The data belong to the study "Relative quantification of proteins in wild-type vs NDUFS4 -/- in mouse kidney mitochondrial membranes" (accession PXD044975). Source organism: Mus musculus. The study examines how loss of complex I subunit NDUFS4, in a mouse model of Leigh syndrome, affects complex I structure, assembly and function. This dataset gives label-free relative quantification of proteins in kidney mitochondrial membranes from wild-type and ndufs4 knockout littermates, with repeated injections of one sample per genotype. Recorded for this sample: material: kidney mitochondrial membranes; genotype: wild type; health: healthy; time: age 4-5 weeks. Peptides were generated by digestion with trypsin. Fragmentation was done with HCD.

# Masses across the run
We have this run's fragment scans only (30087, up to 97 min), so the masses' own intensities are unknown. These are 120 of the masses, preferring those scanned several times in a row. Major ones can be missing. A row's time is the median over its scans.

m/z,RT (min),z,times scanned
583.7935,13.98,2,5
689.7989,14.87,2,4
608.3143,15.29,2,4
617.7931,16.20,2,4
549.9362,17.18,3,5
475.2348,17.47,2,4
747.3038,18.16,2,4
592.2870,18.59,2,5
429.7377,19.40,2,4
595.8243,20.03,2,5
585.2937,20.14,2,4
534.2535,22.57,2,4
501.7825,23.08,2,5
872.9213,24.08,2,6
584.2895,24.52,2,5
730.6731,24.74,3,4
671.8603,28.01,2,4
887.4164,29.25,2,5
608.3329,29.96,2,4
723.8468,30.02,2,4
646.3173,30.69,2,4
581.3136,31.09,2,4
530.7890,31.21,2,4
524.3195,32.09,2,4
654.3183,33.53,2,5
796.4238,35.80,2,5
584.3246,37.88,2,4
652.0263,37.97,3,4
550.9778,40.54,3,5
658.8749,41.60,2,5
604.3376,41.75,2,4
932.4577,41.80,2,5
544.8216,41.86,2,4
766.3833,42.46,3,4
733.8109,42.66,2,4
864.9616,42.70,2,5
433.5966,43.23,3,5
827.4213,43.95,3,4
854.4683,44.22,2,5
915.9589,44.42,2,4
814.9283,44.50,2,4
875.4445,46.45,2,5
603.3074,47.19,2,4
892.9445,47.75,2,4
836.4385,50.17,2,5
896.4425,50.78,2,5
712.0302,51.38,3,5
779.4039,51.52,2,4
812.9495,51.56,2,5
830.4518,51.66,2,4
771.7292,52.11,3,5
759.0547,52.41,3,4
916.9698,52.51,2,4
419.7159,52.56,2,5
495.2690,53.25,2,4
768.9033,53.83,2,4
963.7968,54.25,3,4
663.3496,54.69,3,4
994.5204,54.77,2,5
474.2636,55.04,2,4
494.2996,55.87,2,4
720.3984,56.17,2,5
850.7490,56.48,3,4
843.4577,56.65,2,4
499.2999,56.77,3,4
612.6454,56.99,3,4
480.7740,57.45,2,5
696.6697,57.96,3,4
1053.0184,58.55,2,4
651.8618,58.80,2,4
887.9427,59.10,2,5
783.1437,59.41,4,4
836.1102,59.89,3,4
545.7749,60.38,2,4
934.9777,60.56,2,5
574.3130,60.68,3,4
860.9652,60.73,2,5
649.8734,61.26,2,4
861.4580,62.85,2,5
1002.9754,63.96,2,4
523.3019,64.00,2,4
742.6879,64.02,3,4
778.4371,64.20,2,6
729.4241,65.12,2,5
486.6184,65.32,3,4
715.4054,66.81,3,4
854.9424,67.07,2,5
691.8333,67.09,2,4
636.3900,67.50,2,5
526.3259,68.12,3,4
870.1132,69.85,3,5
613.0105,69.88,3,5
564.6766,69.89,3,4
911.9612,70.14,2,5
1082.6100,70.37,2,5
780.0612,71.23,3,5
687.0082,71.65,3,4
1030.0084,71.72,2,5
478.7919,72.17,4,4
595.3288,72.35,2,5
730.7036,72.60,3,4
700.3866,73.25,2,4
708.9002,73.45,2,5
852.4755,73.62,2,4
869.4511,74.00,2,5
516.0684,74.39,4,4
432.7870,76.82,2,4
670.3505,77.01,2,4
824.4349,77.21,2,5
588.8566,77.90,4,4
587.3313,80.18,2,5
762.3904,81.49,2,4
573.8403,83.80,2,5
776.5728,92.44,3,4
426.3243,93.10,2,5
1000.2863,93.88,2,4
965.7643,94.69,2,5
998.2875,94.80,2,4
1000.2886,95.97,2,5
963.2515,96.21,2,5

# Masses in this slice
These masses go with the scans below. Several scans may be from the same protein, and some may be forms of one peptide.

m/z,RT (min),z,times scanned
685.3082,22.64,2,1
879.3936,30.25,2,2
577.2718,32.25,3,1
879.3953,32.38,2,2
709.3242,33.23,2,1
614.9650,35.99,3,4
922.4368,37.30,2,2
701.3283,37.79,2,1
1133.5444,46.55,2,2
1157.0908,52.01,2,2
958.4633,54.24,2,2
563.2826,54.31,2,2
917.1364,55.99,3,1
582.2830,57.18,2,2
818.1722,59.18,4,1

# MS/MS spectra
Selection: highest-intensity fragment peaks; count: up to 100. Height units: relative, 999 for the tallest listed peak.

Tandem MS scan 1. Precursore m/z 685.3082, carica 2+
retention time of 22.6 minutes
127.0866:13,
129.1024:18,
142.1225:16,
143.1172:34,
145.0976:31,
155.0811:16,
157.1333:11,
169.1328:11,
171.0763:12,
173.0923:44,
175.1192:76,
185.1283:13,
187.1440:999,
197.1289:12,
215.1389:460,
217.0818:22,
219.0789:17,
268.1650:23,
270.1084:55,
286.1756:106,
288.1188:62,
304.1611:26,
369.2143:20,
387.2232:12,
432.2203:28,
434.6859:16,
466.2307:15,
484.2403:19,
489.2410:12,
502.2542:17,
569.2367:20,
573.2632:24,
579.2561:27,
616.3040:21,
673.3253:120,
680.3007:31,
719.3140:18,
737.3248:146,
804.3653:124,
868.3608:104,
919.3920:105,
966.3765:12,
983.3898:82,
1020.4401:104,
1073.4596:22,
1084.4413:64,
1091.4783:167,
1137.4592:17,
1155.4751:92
Rank 1: TLATDMGTM[Oxidation]QER
How sure: 99%
From: ATP synthase F(1) complex catalytic subunit beta, mitochondrial (Atp5f1b, P56480)
Peaks accounted for: y1 (175.12), y2 (304.16), y3 (432.22), y4 (579.26), y5 (680.30), y6 (737.32), y7 (868.36), y7^2 (434.69), y8 (983.39), y9 (1084.44), y10 (1155.48), b2 (215.14), b3 (286.18), b4 (387.22), b5 (502.25), y5-CH4SO (616.30), y6-CH4SO (673.33), y6-H2O (719.31), y7-CH4SO (804.37), y8-CH4SO (919.39), y9-CH4SO (1020.44), y10-CH4SO (1091.48), y10-H2O (1137.46), y10-H2O^2 (569.24), b2-H2O (197.13), b3-H2O (268.17), b4-H2O (369.21), b5-H2O (484.24), a2 (187.14), AT-CO internal (145.10), AT-H2O internal (155.08), LA-CO internal (157.13), AT internal (173.09), LA internal (185.13), TD internal (217.08), ATD-H2O internal (270.11), ATD internal (288.12)

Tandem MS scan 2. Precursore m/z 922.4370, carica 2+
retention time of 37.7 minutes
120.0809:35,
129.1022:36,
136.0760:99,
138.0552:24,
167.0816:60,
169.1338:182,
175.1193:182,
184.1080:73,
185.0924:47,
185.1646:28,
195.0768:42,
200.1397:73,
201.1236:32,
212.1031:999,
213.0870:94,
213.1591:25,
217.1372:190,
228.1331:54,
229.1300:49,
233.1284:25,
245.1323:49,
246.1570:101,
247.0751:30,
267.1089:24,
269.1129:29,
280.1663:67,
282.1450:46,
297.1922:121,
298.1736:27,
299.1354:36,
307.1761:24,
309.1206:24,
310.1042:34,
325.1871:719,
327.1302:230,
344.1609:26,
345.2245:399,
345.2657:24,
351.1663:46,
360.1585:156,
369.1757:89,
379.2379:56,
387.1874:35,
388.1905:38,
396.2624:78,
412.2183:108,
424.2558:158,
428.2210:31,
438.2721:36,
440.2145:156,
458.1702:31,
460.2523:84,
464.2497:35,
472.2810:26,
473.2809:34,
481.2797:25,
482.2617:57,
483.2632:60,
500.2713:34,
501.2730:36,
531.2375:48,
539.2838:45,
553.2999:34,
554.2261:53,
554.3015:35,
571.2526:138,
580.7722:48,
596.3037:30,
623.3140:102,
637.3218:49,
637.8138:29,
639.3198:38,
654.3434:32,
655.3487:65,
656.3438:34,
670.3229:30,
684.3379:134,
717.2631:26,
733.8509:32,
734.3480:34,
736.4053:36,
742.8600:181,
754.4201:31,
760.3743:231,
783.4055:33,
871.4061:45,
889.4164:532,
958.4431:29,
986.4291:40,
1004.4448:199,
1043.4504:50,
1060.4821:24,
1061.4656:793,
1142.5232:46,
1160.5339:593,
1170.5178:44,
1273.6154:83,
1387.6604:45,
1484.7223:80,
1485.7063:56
Rank 1: IMDPNIVGN[Deamidated]EHYDVAR
How sure: 99%
From: ATP synthase F(1) complex catalytic subunit beta, mitochondrial (Atp5f1b, P56480)
Peaks accounted for: y1 (175.12), y2 (246.16), y3 (345.22), y4 (460.25), y5 (623.31), y6 (760.37), y7 (889.42), y8 (1004.44), y9 (1061.47), y9^2 (531.24), y10 (1160.53), y10^2 (580.77), y11 (1273.62), y12 (1387.66), y13 (1484.72), y13^2 (742.86), b2 (245.13), b3 (360.16), b5 (571.25), b6 (684.34), b7 (783.41), y2-NH3 (229.13), y7-H2O (871.41), y8-H2O (986.43), y9-H2O (1043.45), y10-H2O (1142.52), y13-H2O^2 (733.85), y13-NH3^2 (734.35), b5-NH3 (554.23), a2 (217.14), a6 (656.34), PN-CO internal (184.11), DP-CO internal (185.09), IV-CO internal (185.16), NI-CO internal (200.14), PN internal (212.10), DP internal (213.09), IV internal (213.16), NI internal (228.13), MD internal (247.08), EH internal (267.11), PNI internal (325.19), DPN internal (327.13), PNIV internal (424.26), DPNI internal (440.21), MDPN internal (458.17), PNIVG internal (481.28), PNIVGN[Deamidated] internal (596.30), Y immonium (136.08)

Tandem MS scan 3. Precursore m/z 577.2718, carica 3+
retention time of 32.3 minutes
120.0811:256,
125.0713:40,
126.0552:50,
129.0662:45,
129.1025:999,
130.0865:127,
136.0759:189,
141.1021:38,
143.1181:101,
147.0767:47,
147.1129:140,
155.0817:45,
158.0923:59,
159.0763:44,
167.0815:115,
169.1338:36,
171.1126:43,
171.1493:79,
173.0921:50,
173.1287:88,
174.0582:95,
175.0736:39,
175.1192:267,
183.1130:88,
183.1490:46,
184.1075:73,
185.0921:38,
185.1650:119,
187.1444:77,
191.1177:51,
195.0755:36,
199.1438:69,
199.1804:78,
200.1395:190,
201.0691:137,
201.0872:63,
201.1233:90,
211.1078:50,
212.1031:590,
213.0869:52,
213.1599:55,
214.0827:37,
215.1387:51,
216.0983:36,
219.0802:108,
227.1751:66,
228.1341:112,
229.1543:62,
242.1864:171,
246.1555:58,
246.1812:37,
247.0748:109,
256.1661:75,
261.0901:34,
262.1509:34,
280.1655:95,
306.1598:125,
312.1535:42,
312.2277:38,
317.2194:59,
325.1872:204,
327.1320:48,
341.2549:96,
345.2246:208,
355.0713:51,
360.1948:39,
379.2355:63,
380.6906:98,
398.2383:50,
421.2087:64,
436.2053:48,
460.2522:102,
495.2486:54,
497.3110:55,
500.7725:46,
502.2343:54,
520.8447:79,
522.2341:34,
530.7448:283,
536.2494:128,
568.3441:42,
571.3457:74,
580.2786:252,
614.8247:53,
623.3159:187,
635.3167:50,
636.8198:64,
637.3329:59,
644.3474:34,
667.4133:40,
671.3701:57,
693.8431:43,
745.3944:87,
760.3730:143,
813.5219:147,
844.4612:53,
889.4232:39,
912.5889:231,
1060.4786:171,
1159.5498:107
Against scan 2, this peptide measures about 114.07 Da lighter. Shared peaks include scan 2's y1, y2, y3, y4, y5, y6 and y7. Moved by the same mass: that scan's y11 to 1159.55 (y10 here).
Rank 1: MDPNIVGNEHYDVAR
How sure: 99%
From: ATP synthase F(1) complex catalytic subunit beta, mitochondrial (Atp5f1b, P56480)
Peaks accounted for: y1 (175.12), y2 (246.16), y3 (345.22), y4 (460.25), y5 (623.32), y6 (760.37), y6^2 (380.69), y7 (889.42), y8^2 (502.23), y9 (1060.48), y9^2 (530.74), y10 (1159.55), y10^2 (580.28), y11^2 (636.82), y12^2 (693.84), y13^3 (495.25), b2 (247.07), y1-NH3 (158.09), y7-H2O^2 (436.21), y9-NH3^2 (522.23), a2 (219.08), PNI internal (325.19), DPN internal (327.13), Y immonium (136.08)

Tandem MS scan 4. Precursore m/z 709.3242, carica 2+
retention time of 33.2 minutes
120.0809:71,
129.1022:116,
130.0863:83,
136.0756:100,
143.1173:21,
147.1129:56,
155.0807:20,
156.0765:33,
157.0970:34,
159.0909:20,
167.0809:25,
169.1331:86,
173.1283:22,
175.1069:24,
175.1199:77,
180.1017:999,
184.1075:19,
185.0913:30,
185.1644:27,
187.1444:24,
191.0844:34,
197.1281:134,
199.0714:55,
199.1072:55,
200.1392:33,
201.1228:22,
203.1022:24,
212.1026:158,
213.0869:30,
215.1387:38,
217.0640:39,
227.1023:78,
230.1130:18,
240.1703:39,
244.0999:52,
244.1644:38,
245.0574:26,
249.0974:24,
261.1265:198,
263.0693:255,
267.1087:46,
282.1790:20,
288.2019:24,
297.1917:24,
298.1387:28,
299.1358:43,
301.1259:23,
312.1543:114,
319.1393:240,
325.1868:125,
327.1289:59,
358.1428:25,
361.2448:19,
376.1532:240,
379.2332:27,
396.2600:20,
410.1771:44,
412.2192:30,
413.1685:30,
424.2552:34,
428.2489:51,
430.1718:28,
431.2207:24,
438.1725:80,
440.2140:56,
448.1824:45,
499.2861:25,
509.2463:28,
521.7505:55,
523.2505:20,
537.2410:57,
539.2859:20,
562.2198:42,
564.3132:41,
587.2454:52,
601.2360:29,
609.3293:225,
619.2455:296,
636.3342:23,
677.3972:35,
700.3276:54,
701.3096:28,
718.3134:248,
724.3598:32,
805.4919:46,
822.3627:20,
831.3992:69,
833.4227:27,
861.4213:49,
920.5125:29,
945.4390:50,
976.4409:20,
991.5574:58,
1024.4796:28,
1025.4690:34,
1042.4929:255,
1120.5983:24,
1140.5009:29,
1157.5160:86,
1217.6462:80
Rank 1: IM[Oxidation]DPNIVGNEHY
How sure: 99%
From: ATP synthase F(1) complex catalytic subunit beta, mitochondrial (Atp5f1b, P56480)
Peaks accounted for: y2 (319.14), y3 (448.18), y4 (562.22), y5 (619.25), y6 (718.31), y7 (831.40), y8 (945.44), y9 (1042.49), y9^2 (521.75), y10 (1157.52), b2 (261.13), b3 (376.15), b5 (587.25), b6 (700.33), y3-H2O (430.17), y5-H2O (601.24), y9-H2O (1024.48), y9-NH3 (1025.47), y10-NH3 (1140.50), b2-CH4SO (197.13), b3-CH4SO (312.15), b3-H2O (358.14), b5-CH4SO (523.25), b6-CH4SO (636.33), PNI internal (325.19), DPN internal (327.13), PNIV internal (424.26), GNEH internal (438.17), DPNI internal (440.21), Y immonium (136.08)

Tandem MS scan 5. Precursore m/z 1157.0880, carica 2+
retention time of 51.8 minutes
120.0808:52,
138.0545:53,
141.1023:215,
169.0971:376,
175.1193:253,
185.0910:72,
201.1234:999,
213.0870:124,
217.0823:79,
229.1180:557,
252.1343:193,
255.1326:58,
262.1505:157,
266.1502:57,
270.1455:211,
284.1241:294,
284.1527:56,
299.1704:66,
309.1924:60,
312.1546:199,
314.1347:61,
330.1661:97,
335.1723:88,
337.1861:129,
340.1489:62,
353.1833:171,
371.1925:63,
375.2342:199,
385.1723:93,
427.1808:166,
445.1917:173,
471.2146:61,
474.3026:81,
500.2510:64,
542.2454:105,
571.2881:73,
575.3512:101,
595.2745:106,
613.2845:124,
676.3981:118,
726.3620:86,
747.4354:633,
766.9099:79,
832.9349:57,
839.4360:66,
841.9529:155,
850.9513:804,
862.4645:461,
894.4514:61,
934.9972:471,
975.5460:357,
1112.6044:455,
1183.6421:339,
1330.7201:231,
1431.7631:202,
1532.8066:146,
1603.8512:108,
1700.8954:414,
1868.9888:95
Rank 1: DLTDPAPATTFAHLDATTVLSR
How sure: 99%
From: ATP synthase F(1) complex catalytic subunit beta, mitochondrial (Atp5f1b, P56480)
Peaks accounted for: y1 (175.12), y2 (262.15), y3 (375.23), y4 (474.30), y5 (575.35), y6 (676.40), y7 (747.44), y8 (862.46), y9 (975.55), y10 (1112.60), y11 (1183.64), y12 (1330.72), y13 (1431.76), y14 (1532.81), y14^2 (766.91), y15 (1603.85), y16 (1700.90), y16^2 (850.95), y18 (1868.99), y18^2 (935.00), b2 (229.12), b3 (330.17), b4 (445.19), b5 (542.25), b6 (613.28), b14^2 (726.36), y16-H2O^2 (841.95), b3-H2O (312.15), b4-H2O (427.18), b6-H2O (595.27), a2 (201.12), PA-CO internal (141.10), PA internal (169.10), DP-CO internal (185.09), DP internal (213.09), TD internal (217.08), PAT-H2O internal (252.13), PAP internal (266.15), PAT internal (270.15), DPA internal (284.12), TDP internal (314.13), PAPA internal (337.19), PATT internal (371.19), TDPA internal (385.17), F immonium (120.08)

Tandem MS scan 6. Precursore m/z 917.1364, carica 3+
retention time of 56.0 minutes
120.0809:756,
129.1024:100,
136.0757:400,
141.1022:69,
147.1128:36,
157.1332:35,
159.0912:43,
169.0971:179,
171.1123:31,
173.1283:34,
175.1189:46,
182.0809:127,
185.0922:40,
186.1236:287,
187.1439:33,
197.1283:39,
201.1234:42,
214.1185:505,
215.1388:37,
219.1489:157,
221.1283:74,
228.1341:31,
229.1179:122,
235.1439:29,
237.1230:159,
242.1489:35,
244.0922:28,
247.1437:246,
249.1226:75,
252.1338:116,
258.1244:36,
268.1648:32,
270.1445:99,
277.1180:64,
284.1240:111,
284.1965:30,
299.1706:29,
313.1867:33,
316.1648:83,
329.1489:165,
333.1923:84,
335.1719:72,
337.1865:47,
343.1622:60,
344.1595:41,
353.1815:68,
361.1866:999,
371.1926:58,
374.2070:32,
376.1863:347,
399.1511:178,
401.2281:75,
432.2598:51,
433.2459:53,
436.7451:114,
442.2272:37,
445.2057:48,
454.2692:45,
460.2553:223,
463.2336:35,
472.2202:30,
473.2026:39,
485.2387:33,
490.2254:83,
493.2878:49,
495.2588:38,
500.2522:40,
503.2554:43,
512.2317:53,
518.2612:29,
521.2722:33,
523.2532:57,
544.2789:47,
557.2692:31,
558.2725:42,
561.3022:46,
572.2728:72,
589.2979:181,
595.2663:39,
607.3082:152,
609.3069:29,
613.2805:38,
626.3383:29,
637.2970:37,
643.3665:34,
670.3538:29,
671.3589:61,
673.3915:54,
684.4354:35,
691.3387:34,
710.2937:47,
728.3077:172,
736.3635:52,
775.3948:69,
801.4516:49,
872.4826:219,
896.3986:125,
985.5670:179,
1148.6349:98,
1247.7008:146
Rank 1: KGSITSVQAIYVPADDLTDPAPATTFA
How sure: 90%
From: ATP synthase F(1) complex catalytic subunit beta, mitochondrial (Atp5f1b, P56480)
Peaks accounted for: y2 (237.12), y6 (607.31), y8 (775.39), b2 (186.12), b7 (673.39), b8 (801.45), b8^2 (401.23), b9 (872.48), b9^2 (436.75), b10 (985.57), b10^2 (493.29), b11 (1148.63), b12 (1247.70), y6-H2O (589.30), b2-NH3 (169.10), b5-H2O^2 (235.14), PAT-H2O internal (252.13), VPA internal (268.16), PAT internal (270.14), PAD internal (284.12), VQA internal (299.17), QAI internal (313.19), PAPA internal (337.19), PATT internal (371.19), PADD internal (399.15), PADDL internal (512.23), PATTF internal (518.26), PADDLT internal (613.28), F immonium (120.08), Y immonium (136.08)

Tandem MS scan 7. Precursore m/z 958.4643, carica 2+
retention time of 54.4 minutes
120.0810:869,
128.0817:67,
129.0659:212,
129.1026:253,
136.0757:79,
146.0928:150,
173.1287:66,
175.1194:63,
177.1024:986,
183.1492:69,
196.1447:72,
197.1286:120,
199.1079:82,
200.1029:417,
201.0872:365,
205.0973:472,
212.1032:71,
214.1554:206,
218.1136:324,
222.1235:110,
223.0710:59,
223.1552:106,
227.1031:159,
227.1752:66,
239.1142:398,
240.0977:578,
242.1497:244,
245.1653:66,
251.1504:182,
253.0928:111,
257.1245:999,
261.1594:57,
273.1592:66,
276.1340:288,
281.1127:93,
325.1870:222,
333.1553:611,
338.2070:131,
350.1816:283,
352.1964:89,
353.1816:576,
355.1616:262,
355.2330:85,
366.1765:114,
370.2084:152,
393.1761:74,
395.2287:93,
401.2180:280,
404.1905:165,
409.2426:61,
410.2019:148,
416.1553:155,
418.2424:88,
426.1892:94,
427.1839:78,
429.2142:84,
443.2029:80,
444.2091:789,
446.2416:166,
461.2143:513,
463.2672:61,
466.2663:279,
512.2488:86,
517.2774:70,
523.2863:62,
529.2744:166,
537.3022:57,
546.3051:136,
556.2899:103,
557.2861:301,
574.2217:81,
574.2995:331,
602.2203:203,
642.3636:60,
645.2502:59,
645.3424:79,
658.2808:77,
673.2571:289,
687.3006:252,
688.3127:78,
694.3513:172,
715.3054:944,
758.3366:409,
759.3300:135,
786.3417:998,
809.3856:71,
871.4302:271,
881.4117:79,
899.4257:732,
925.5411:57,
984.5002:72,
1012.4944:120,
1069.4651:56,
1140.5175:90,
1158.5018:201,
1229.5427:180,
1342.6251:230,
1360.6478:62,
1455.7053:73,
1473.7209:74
Rank 1: GFQQILAGEYDHLPEQA
How sure: 99%
From: ATP synthase F(1) complex catalytic subunit beta, mitochondrial (Atp5f1b, P56480)
Peaks accounted for: y2 (218.11), y4 (444.21), y6 (694.35), y7 (809.39), y10 (1158.50), y11 (1229.54), y12 (1342.63), y13 (1455.71), b2 (205.10), b3 (333.16), b4 (461.21), b5 (574.30), y2-H2O (200.10), y2-NH3 (201.09), y4-NH3 (427.18), b4-H2O (443.20), b5-H2O (556.29), a2 (177.10), a5 (546.31), LAG internal (242.15), PEQ internal (355.16), QIL internal (355.23), DHL internal (366.18), QQI internal (370.21), FQQ internal (404.19), YDH internal (416.16), FQQI internal (517.28), F immonium (120.08), Y immonium (136.08)

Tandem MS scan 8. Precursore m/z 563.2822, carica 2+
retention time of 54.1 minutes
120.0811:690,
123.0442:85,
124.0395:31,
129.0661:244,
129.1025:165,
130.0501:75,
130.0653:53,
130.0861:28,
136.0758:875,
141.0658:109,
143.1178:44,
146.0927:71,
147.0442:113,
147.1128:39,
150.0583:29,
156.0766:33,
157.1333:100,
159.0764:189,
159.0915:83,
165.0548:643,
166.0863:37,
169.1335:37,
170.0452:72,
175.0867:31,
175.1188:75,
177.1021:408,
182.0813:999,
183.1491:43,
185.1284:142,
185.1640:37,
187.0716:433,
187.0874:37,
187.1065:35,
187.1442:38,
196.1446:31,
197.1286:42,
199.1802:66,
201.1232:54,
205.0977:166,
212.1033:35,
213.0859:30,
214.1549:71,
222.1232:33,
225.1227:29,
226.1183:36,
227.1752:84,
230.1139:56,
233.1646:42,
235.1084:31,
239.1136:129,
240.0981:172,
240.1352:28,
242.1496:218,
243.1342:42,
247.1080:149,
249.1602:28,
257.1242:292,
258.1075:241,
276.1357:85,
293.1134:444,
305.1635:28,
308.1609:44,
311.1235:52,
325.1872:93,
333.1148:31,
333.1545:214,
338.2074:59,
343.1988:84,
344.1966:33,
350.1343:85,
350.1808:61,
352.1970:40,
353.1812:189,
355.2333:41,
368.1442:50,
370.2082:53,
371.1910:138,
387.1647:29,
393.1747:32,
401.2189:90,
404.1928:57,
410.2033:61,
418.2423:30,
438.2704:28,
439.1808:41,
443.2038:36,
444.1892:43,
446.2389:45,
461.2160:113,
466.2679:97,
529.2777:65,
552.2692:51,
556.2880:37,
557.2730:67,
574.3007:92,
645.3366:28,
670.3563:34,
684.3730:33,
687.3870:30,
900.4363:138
Compared with scan 7, this peptide measures about 790.36 Da lighter. Recurring here: scan 7's b2, b3, b4 and b5. Shifted by that mass: that scan's y10 to 368.14 (y3 here), y11 to 439.18 (y4 here), y12 to 552.27 (y5 here).
Rank 1: GFQQILAGEY
How sure: 99%
From: ATP synthase F(1) complex catalytic subunit beta, mitochondrial (Atp5f1b, P56480)
Peaks accounted for: y1 (182.08), y2 (311.12), y3 (368.14), y4 (439.18), y5 (552.27), b2 (205.10), b3 (333.15), b4 (461.22), b5 (574.30), b6 (687.39), y2-H2O (293.11), y3-H2O (350.13), b2-H2O (187.09), b4-H2O (443.20), b4-NH3 (444.19), b5-H2O (556.29), b5-NH3 (557.27), b6-NH3 (670.36), a2 (177.10), a3 (305.16), AG internal (129.07), LA-CO internal (157.13), GE-CO internal (159.08), LA internal (185.13), GE internal (187.07), IL-CO internal (199.18), QI-CO internal (214.15), IL internal (227.18), AGE-H2O internal (240.10), QI internal (242.15), QQ internal (257.12), AGE internal (258.11), FQ internal (276.14), QIL internal (355.23), QQI internal (370.21), LAGE internal (371.19), FQQ internal (404.19), F immonium (120.08), Y immonium (136.08)

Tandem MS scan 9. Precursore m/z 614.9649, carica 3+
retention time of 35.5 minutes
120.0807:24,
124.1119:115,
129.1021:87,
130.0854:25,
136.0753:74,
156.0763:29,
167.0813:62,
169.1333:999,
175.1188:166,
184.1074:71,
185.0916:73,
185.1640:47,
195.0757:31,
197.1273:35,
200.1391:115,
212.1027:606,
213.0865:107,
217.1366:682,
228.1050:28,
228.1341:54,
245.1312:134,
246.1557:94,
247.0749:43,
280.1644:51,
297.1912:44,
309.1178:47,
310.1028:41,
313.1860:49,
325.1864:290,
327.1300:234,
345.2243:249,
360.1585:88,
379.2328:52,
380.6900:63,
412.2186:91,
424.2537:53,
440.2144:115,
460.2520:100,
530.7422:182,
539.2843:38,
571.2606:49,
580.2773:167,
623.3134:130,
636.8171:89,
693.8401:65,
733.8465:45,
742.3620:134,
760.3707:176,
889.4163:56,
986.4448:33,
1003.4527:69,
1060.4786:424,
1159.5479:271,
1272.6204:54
Against scan 2, this peptide measures about 0.99 Da lighter. The peaks in common include that scan's b3, y1, y2, y3, y4, y5, y6 and y7. Moved by the same mass, divided by the ion's charge: that scan's y8 to 1003.45, y9 to 1060.48, y9^2 to 530.74, y10 to 1159.55, y10^2 to 580.28.
Rank 1: IMDPNIVGNEHYDVAR
How sure: 99%
From: ATP synthase F(1) complex catalytic subunit beta, mitochondrial (Atp5f1b, P56480)
Peaks accounted for: y1 (175.12), y2 (246.16), y3 (345.22), y4 (460.25), y5 (623.31), y6 (760.37), y6^2 (380.69), y7 (889.42), y8 (1003.45), y9 (1060.48), y9^2 (530.74), y10 (1159.55), y10^2 (580.28), y11 (1272.62), y11^2 (636.82), y12^2 (693.84), y13^2 (742.36), b2 (245.13), b3 (360.16), y13-NH3^2 (733.85), a2 (217.14), PN-CO internal (184.11), DP-CO internal (185.09), NI-CO internal (200.14), PN internal (212.10), DP internal (213.09), NI internal (228.13), MD internal (247.07), PNI internal (325.19), DPN internal (327.13), PNIV internal (424.25), DPNI internal (440.21), Y immonium (136.08)

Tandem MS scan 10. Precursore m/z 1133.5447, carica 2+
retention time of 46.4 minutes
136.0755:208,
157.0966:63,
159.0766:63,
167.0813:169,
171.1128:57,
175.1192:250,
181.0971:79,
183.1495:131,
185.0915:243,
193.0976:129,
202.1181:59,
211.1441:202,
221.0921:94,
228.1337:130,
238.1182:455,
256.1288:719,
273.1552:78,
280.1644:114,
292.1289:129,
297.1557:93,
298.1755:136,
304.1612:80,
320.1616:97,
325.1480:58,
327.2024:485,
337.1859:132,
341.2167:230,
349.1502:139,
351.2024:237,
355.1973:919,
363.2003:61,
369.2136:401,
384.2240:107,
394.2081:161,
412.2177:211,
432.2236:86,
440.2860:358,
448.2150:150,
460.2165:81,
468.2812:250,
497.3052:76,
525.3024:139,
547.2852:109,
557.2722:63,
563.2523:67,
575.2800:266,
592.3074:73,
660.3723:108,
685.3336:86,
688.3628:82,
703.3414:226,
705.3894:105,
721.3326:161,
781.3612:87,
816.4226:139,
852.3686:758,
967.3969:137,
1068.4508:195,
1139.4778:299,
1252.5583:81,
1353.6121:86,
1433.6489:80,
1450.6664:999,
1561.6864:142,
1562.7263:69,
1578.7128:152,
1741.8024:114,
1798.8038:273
Compared with scan 1, the neutral mass is about 896.47 Da heavier. The peaks in common include scan 1's y1, y2 and y3.
Rank 1: IPSAVGYQPTLATDMGTMQER
How sure: 99%
From: ATP synthase F(1) complex catalytic subunit beta, mitochondrial (Atp5f1b, P56480)
Peaks accounted for: y1 (175.12), y2 (304.16), y3 (432.22), y4 (563.25), y6 (721.33), y7 (852.37), y8 (967.40), y9 (1068.45), y10 (1139.48), y11 (1252.56), y12 (1353.61), y13 (1450.67), y14 (1578.71), y15 (1741.80), y16 (1798.80), b2 (211.14), b3 (298.18), b4 (369.21), b5 (468.28), b6 (525.30), b7 (688.36), b8 (816.42), y13-NH3 (1433.65), y14-NH3 (1561.69), y14-NH3^2 (781.36), b3-H2O (280.16), b4-H2O (351.20), a2 (183.15), a4 (341.22), a5 (440.29), a6 (497.31), a7 (660.37), VG internal (157.10), SA internal (159.08), PS-H2O internal (167.08), AV internal (171.11), PS internal (185.09), GY-CO internal (193.10), GY internal (221.09), AVG internal (228.13), PSA-H2O internal (238.12), PSA internal (256.13), YQ internal (292.13), VGY internal (320.16), GYQ internal (349.15), PSAV internal (355.20), PSAVG internal (412.22), VGYQ internal (448.22), PSAVGY internal (575.28), Y immonium (136.08)

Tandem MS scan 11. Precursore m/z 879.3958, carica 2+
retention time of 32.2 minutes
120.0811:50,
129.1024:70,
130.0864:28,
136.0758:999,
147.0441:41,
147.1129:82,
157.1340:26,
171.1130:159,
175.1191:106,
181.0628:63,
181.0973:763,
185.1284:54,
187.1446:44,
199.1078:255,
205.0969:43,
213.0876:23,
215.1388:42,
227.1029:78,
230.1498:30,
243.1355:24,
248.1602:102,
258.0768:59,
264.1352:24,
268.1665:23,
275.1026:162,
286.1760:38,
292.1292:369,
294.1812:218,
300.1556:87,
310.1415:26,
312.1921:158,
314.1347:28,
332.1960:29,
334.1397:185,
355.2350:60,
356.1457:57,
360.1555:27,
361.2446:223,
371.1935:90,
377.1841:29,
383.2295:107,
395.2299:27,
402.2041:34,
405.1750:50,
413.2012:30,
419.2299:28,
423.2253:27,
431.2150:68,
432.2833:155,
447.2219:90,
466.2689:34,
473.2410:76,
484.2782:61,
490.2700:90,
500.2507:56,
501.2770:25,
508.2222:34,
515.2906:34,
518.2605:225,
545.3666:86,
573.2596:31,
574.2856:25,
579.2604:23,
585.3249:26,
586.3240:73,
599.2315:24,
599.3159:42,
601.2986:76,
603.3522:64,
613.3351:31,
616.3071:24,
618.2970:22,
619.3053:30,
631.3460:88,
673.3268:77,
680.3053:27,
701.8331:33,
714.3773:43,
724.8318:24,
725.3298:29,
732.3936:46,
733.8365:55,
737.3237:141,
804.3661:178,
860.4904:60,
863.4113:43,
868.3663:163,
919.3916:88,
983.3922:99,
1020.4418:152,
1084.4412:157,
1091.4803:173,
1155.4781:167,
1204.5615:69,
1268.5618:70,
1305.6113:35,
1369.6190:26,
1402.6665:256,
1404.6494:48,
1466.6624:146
Compared with scan 1, the neutral mass is about 388.18 Da heavier. Shared peaks include scan 1's y1, y4, y5, y6, y7, y8, y9 and y10.
Rank 1: YQPTLATDMGTM[Oxidation]QER
How sure: 99%
From: ATP synthase F(1) complex catalytic subunit beta, mitochondrial (Atp5f1b, P56480)
Peaks accounted for: y1 (175.12), y4 (579.26), y5 (680.31), y6 (737.32), y7 (868.37), y8 (983.39), y9 (1084.44), y10 (1155.48), y11 (1268.56), y12 (1369.62), y13 (1466.66), y13^2 (733.84), b2 (292.13), y5-CH4SO (616.31), y6-CH4SO (673.33), y7-CH4SO (804.37), y8-CH4SO (919.39), y9-CH4SO (1020.44), y10-CH4SO (1091.48), y11-CH4SO (1204.56), y12-CH4SO (1305.61), y13-CH4SO (1402.67), y13-CH4SO^2 (701.83), y13-H2O^2 (724.83), b2-NH3 (275.10), a2 (264.14), TLA-H2O internal (268.17), TLA internal (286.18), PTL-H2O internal (294.18), PTL internal (312.19), PTLA internal (383.23), PTLAT internal (484.28), Y immonium (136.08), y13-H2O^2 isotope (725.33)

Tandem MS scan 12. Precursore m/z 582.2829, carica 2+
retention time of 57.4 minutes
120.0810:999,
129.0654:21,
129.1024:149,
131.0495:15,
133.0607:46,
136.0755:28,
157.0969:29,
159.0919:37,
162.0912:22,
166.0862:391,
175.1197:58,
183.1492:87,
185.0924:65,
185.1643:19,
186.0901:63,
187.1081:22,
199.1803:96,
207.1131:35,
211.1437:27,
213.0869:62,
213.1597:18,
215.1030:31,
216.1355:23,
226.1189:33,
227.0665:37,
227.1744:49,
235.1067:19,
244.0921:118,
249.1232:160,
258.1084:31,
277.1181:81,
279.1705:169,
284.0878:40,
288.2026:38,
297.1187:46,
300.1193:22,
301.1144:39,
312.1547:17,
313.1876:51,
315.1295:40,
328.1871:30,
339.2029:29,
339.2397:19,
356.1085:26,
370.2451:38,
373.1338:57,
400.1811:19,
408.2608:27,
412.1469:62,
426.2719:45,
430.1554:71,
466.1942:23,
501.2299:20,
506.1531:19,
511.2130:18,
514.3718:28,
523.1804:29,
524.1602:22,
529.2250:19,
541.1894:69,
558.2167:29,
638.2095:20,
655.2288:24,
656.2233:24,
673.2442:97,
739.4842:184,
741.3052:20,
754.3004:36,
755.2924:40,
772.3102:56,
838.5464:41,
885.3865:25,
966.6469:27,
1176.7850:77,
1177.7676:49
Rank 1: DQEGQDVLLF
How sure: 99%
From: ATP synthase F(1) complex catalytic subunit beta, mitochondrial (Atp5f1b, P56480)
Peaks accounted for: y1 (166.09), y2 (279.17), b2 (244.09), b3 (373.13), b4 (430.16), b5 (558.22), b6 (673.24), b7 (772.31), b8 (885.39), b2-NH3 (227.07), b3-NH3 (356.11), b4-H2O (412.15), b5-NH3 (541.19), b6-H2O (655.23), b6-NH3 (656.22), b7-H2O (754.30), b7-NH3 (755.29), VL-CO internal (185.16), DV-CO internal (187.11), LL-CO internal (199.18), VL internal (213.16), DV internal (215.10), LL internal (227.17), QE internal (258.11), QEG-H2O internal (297.12), GQD internal (301.11), QEG internal (315.13), DVL internal (328.19), GQDV internal (400.18), F immonium (120.08)

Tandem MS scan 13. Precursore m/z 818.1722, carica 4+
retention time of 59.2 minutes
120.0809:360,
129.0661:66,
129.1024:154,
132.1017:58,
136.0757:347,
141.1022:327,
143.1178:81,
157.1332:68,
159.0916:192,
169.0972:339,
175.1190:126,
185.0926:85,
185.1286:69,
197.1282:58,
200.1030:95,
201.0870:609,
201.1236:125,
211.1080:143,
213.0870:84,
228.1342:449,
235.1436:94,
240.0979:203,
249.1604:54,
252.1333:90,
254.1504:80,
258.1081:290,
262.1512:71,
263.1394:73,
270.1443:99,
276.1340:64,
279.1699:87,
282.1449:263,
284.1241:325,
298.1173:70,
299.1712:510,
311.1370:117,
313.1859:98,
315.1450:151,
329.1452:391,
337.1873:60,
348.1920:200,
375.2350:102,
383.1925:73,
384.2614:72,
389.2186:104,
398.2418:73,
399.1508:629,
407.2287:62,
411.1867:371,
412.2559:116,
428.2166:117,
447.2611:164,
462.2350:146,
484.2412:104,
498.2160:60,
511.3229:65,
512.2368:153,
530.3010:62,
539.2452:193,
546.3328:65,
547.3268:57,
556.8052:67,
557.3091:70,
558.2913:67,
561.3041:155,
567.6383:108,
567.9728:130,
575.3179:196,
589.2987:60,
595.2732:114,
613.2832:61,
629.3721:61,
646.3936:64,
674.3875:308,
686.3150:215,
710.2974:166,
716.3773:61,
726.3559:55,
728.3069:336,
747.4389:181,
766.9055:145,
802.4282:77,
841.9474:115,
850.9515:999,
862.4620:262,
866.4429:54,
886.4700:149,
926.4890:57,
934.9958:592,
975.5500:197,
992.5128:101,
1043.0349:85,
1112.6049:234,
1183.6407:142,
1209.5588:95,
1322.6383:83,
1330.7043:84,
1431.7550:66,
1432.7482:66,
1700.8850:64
Compared with scan 5, this peptide measures about 956.50 Da heavier. Shared peaks include scan 5's y10, y11, y12, y13, y14^2, y16, y16^2 and y18^2.
Rank 1: VQAIYVPADDLTDPAPATTFAHLDATTVLSR
How sure: 99%
From: ATP synthase F(1) complex catalytic subunit beta, mitochondrial (Atp5f1b, P56480)
Peaks accounted for: y1 (175.12), y2 (262.15), y3 (375.24), y7 (747.44), y8 (862.46), y9 (975.55), y10 (1112.60), y10^2 (556.81), y11 (1183.64), y12 (1330.70), y13 (1431.76), y13^2 (716.38), y14^2 (766.91), y15^2 (802.43), y16 (1700.89), y16^2 (850.95), y16^3 (567.64), y17^2 (886.47), y18^2 (935.00), y19^2 (992.51), y20^2 (1043.03), b2 (228.13), b3 (299.17), b4 (412.26), b5 (575.32), b6 (674.39), y16-H2O^2 (841.95), y18-NH3^2 (926.49), b2-NH3 (211.11), b3-NH3 (282.14), b5-H2O (557.31), b5-NH3 (558.29), a4 (384.26), a5 (547.33), a6 (646.39), PA-CO internal (141.10), AI-CO internal (157.13), PA internal (169.10), DP-CO internal (185.09), AI internal (185.13), VP internal (197.13), QA internal (200.10), TV internal (201.12), DP internal (213.09), YV-CO internal (235.14), PAT-H2O internal (252.13), YV internal (263.14), PAT internal (270.14), PAD internal (284.12), QAI internal (313.19), PAPA internal (337.19), AIY internal (348.19), VPAD internal (383.19), PADD internal (399.15), AIYV internal (447.26), PADDL internal (512.24), PATTFA internal (589.30), PADDLT internal (613.28), F immonium (120.08), Y immonium (136.08), y16^3 isotope (567.97), y13 isotope (1432.75)

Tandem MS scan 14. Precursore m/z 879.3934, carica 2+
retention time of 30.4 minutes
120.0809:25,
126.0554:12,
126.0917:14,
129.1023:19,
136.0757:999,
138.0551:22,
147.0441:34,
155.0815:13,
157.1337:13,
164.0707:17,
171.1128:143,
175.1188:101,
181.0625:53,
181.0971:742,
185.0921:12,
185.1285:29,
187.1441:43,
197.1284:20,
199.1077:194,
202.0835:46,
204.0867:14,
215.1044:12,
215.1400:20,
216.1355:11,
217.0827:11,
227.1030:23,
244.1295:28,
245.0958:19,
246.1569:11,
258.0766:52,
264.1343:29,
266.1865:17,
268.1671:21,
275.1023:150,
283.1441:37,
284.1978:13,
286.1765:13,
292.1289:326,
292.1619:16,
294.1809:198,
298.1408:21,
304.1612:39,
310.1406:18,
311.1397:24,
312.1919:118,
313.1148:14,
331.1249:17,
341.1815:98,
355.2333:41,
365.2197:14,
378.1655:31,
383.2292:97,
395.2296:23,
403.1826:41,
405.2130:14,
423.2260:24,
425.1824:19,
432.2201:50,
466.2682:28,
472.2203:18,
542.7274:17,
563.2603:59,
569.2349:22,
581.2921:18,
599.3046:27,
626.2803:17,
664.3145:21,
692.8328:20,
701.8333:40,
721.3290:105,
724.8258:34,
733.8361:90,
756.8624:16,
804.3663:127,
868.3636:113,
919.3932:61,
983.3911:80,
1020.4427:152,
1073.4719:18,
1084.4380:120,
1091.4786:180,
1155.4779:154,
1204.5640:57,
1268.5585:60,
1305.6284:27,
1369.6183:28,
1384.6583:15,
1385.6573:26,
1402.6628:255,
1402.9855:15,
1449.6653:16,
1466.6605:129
Same precursor as scan 11, but 2 min earlier. A modification may sit on another residue here, which would move the fragments between the two sites. Shared peaks include scan 11's y7, y8, y9, y10, y11, y12, y13 and y13^2.
Rank 1: YQPTLATDM[Oxidation]GTMQER
How sure: 99%
From: ATP synthase F(1) complex catalytic subunit beta, mitochondrial (Atp5f1b, P56480)
Peaks accounted for: y1 (175.12), y2 (304.16), y3 (432.22), y4 (563.26), y5 (664.31), y6 (721.33), y7 (868.36), y8 (983.39), y9 (1084.44), y9^2 (542.73), y10 (1155.48), y11 (1268.56), y12 (1369.62), y13 (1466.66), y13^2 (733.84), b2 (292.13), y7-CH4SO (804.37), y8-CH4SO (919.39), y10-CH4SO (1091.48), y10-H2O^2 (569.23), y11-CH4SO (1204.56), y13-CH4SO (1402.66), y13-CH4SO^2 (701.83), y13-H2O^2 (724.83), b2-NH3 (275.10), b4-H2O (472.22), b9-NH3 (1020.44), a2 (264.13), LA-CO internal (157.13), PT-CO internal (171.11), PT-H2O internal (181.10), LA internal (185.13), TL-CO internal (187.14), TL-H2O internal (197.13), PT internal (199.11), TL internal (215.14), TD internal (217.08), TLA-H2O internal (268.17), TLA internal (286.18), PTL-H2O internal (294.18), PTL internal (312.19), PTLA internal (383.23), PTLATD internal (599.30), Y immonium (136.08)

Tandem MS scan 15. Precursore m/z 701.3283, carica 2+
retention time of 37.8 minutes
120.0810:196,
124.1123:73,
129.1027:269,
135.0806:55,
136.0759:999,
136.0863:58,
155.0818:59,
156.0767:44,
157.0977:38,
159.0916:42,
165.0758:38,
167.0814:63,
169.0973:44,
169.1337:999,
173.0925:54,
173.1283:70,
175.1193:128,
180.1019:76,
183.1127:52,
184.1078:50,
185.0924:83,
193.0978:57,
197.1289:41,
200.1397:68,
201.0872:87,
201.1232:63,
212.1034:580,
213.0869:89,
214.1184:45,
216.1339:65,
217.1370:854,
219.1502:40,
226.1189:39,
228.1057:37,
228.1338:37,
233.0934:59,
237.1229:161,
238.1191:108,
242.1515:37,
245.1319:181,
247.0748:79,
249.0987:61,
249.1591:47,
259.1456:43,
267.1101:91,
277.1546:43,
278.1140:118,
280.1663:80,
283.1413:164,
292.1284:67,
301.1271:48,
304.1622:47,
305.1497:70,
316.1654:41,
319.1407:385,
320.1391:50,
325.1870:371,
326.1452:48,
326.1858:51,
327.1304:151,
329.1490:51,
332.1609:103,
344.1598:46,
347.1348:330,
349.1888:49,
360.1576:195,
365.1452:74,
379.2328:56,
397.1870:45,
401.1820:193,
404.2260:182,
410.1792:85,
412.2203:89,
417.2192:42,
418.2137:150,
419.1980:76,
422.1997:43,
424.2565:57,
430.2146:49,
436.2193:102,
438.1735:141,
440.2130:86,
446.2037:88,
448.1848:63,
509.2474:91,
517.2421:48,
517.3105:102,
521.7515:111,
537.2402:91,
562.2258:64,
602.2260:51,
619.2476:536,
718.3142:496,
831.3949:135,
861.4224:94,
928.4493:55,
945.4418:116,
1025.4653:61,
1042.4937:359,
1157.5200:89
Relative to scan 4, the neutral mass is about 15.99 Da lighter. Shared peaks include scan 4's y4, y5, y6, y7, y8, y9, y9^2 and y10. Shifted by that mass: scan 4's b2 to 245.13, b3 to 360.16.
Rank 1: IMDPNIVGNEHY
How sure: 99%
From: ATP synthase F(1) complex catalytic subunit beta, mitochondrial (Atp5f1b, P56480)
Peaks accounted for: y2 (319.14), y3 (448.18), y4 (562.23), y5 (619.25), y6 (718.31), y7 (831.39), y8 (945.44), y9 (1042.49), y9^2 (521.75), y10 (1157.52), b2 (245.13), b3 (360.16), y2-H2O (301.13), y5-NH3 (602.23), y9-NH3 (1025.47), a2 (217.14), a3 (332.16), PNI internal (325.19), DPN internal (327.13), PNIV internal (424.26), GNEH internal (438.17), DPNI internal (440.21), Y immonium (136.08)

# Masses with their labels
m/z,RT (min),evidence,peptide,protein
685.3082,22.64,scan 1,TLATDMGTM[Oxidation]QER,Atp5f1b
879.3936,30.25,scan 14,YQPTLATDM[Oxidation]GTMQER,Atp5f1b
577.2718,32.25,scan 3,MDPNIVGNEHYDVAR,Atp5f1b
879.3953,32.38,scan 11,YQPTLATDMGTM[Oxidation]QER,Atp5f1b
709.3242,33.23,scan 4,IM[Oxidation]DPNIVGNEHY,Atp5f1b
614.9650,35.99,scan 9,IMDPNIVGNEHYDVAR,Atp5f1b
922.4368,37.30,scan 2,IMDPNIVGN[Deamidated]EHYDVAR,Atp5f1b
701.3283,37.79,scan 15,IMDPNIVGNEHY,Atp5f1b
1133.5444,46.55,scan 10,IPSAVGYQPTLATDMGTMQER,Atp5f1b
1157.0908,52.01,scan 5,DLTDPAPATTFAHLDATTVLSR,Atp5f1b
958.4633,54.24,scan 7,GFQQILAGEYDHLPEQA,Atp5f1b
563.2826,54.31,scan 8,GFQQILAGEY,Atp5f1b
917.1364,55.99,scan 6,KGSITSVQAIYVPADDLTDPAPATTFA,Atp5f1b
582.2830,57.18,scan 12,DQEGQDVLLF,Atp5f1b
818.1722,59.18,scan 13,VQAIYVPADDLTDPAPATTFAHLDATTVLSR,Atp5f1b

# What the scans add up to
- Scans 1, 2, 3, 4, 5, 6, 7, 8, 9, 10, 11, 12, 13, 14 and 15: 12 peptides of ATP synthase F(1) complex catalytic subunit beta, mitochondrial (Atp5f1b, P56480). These scans cover residues 295-304, 325-345, 351-387, 407-422 and 490-506 of its 529 residues.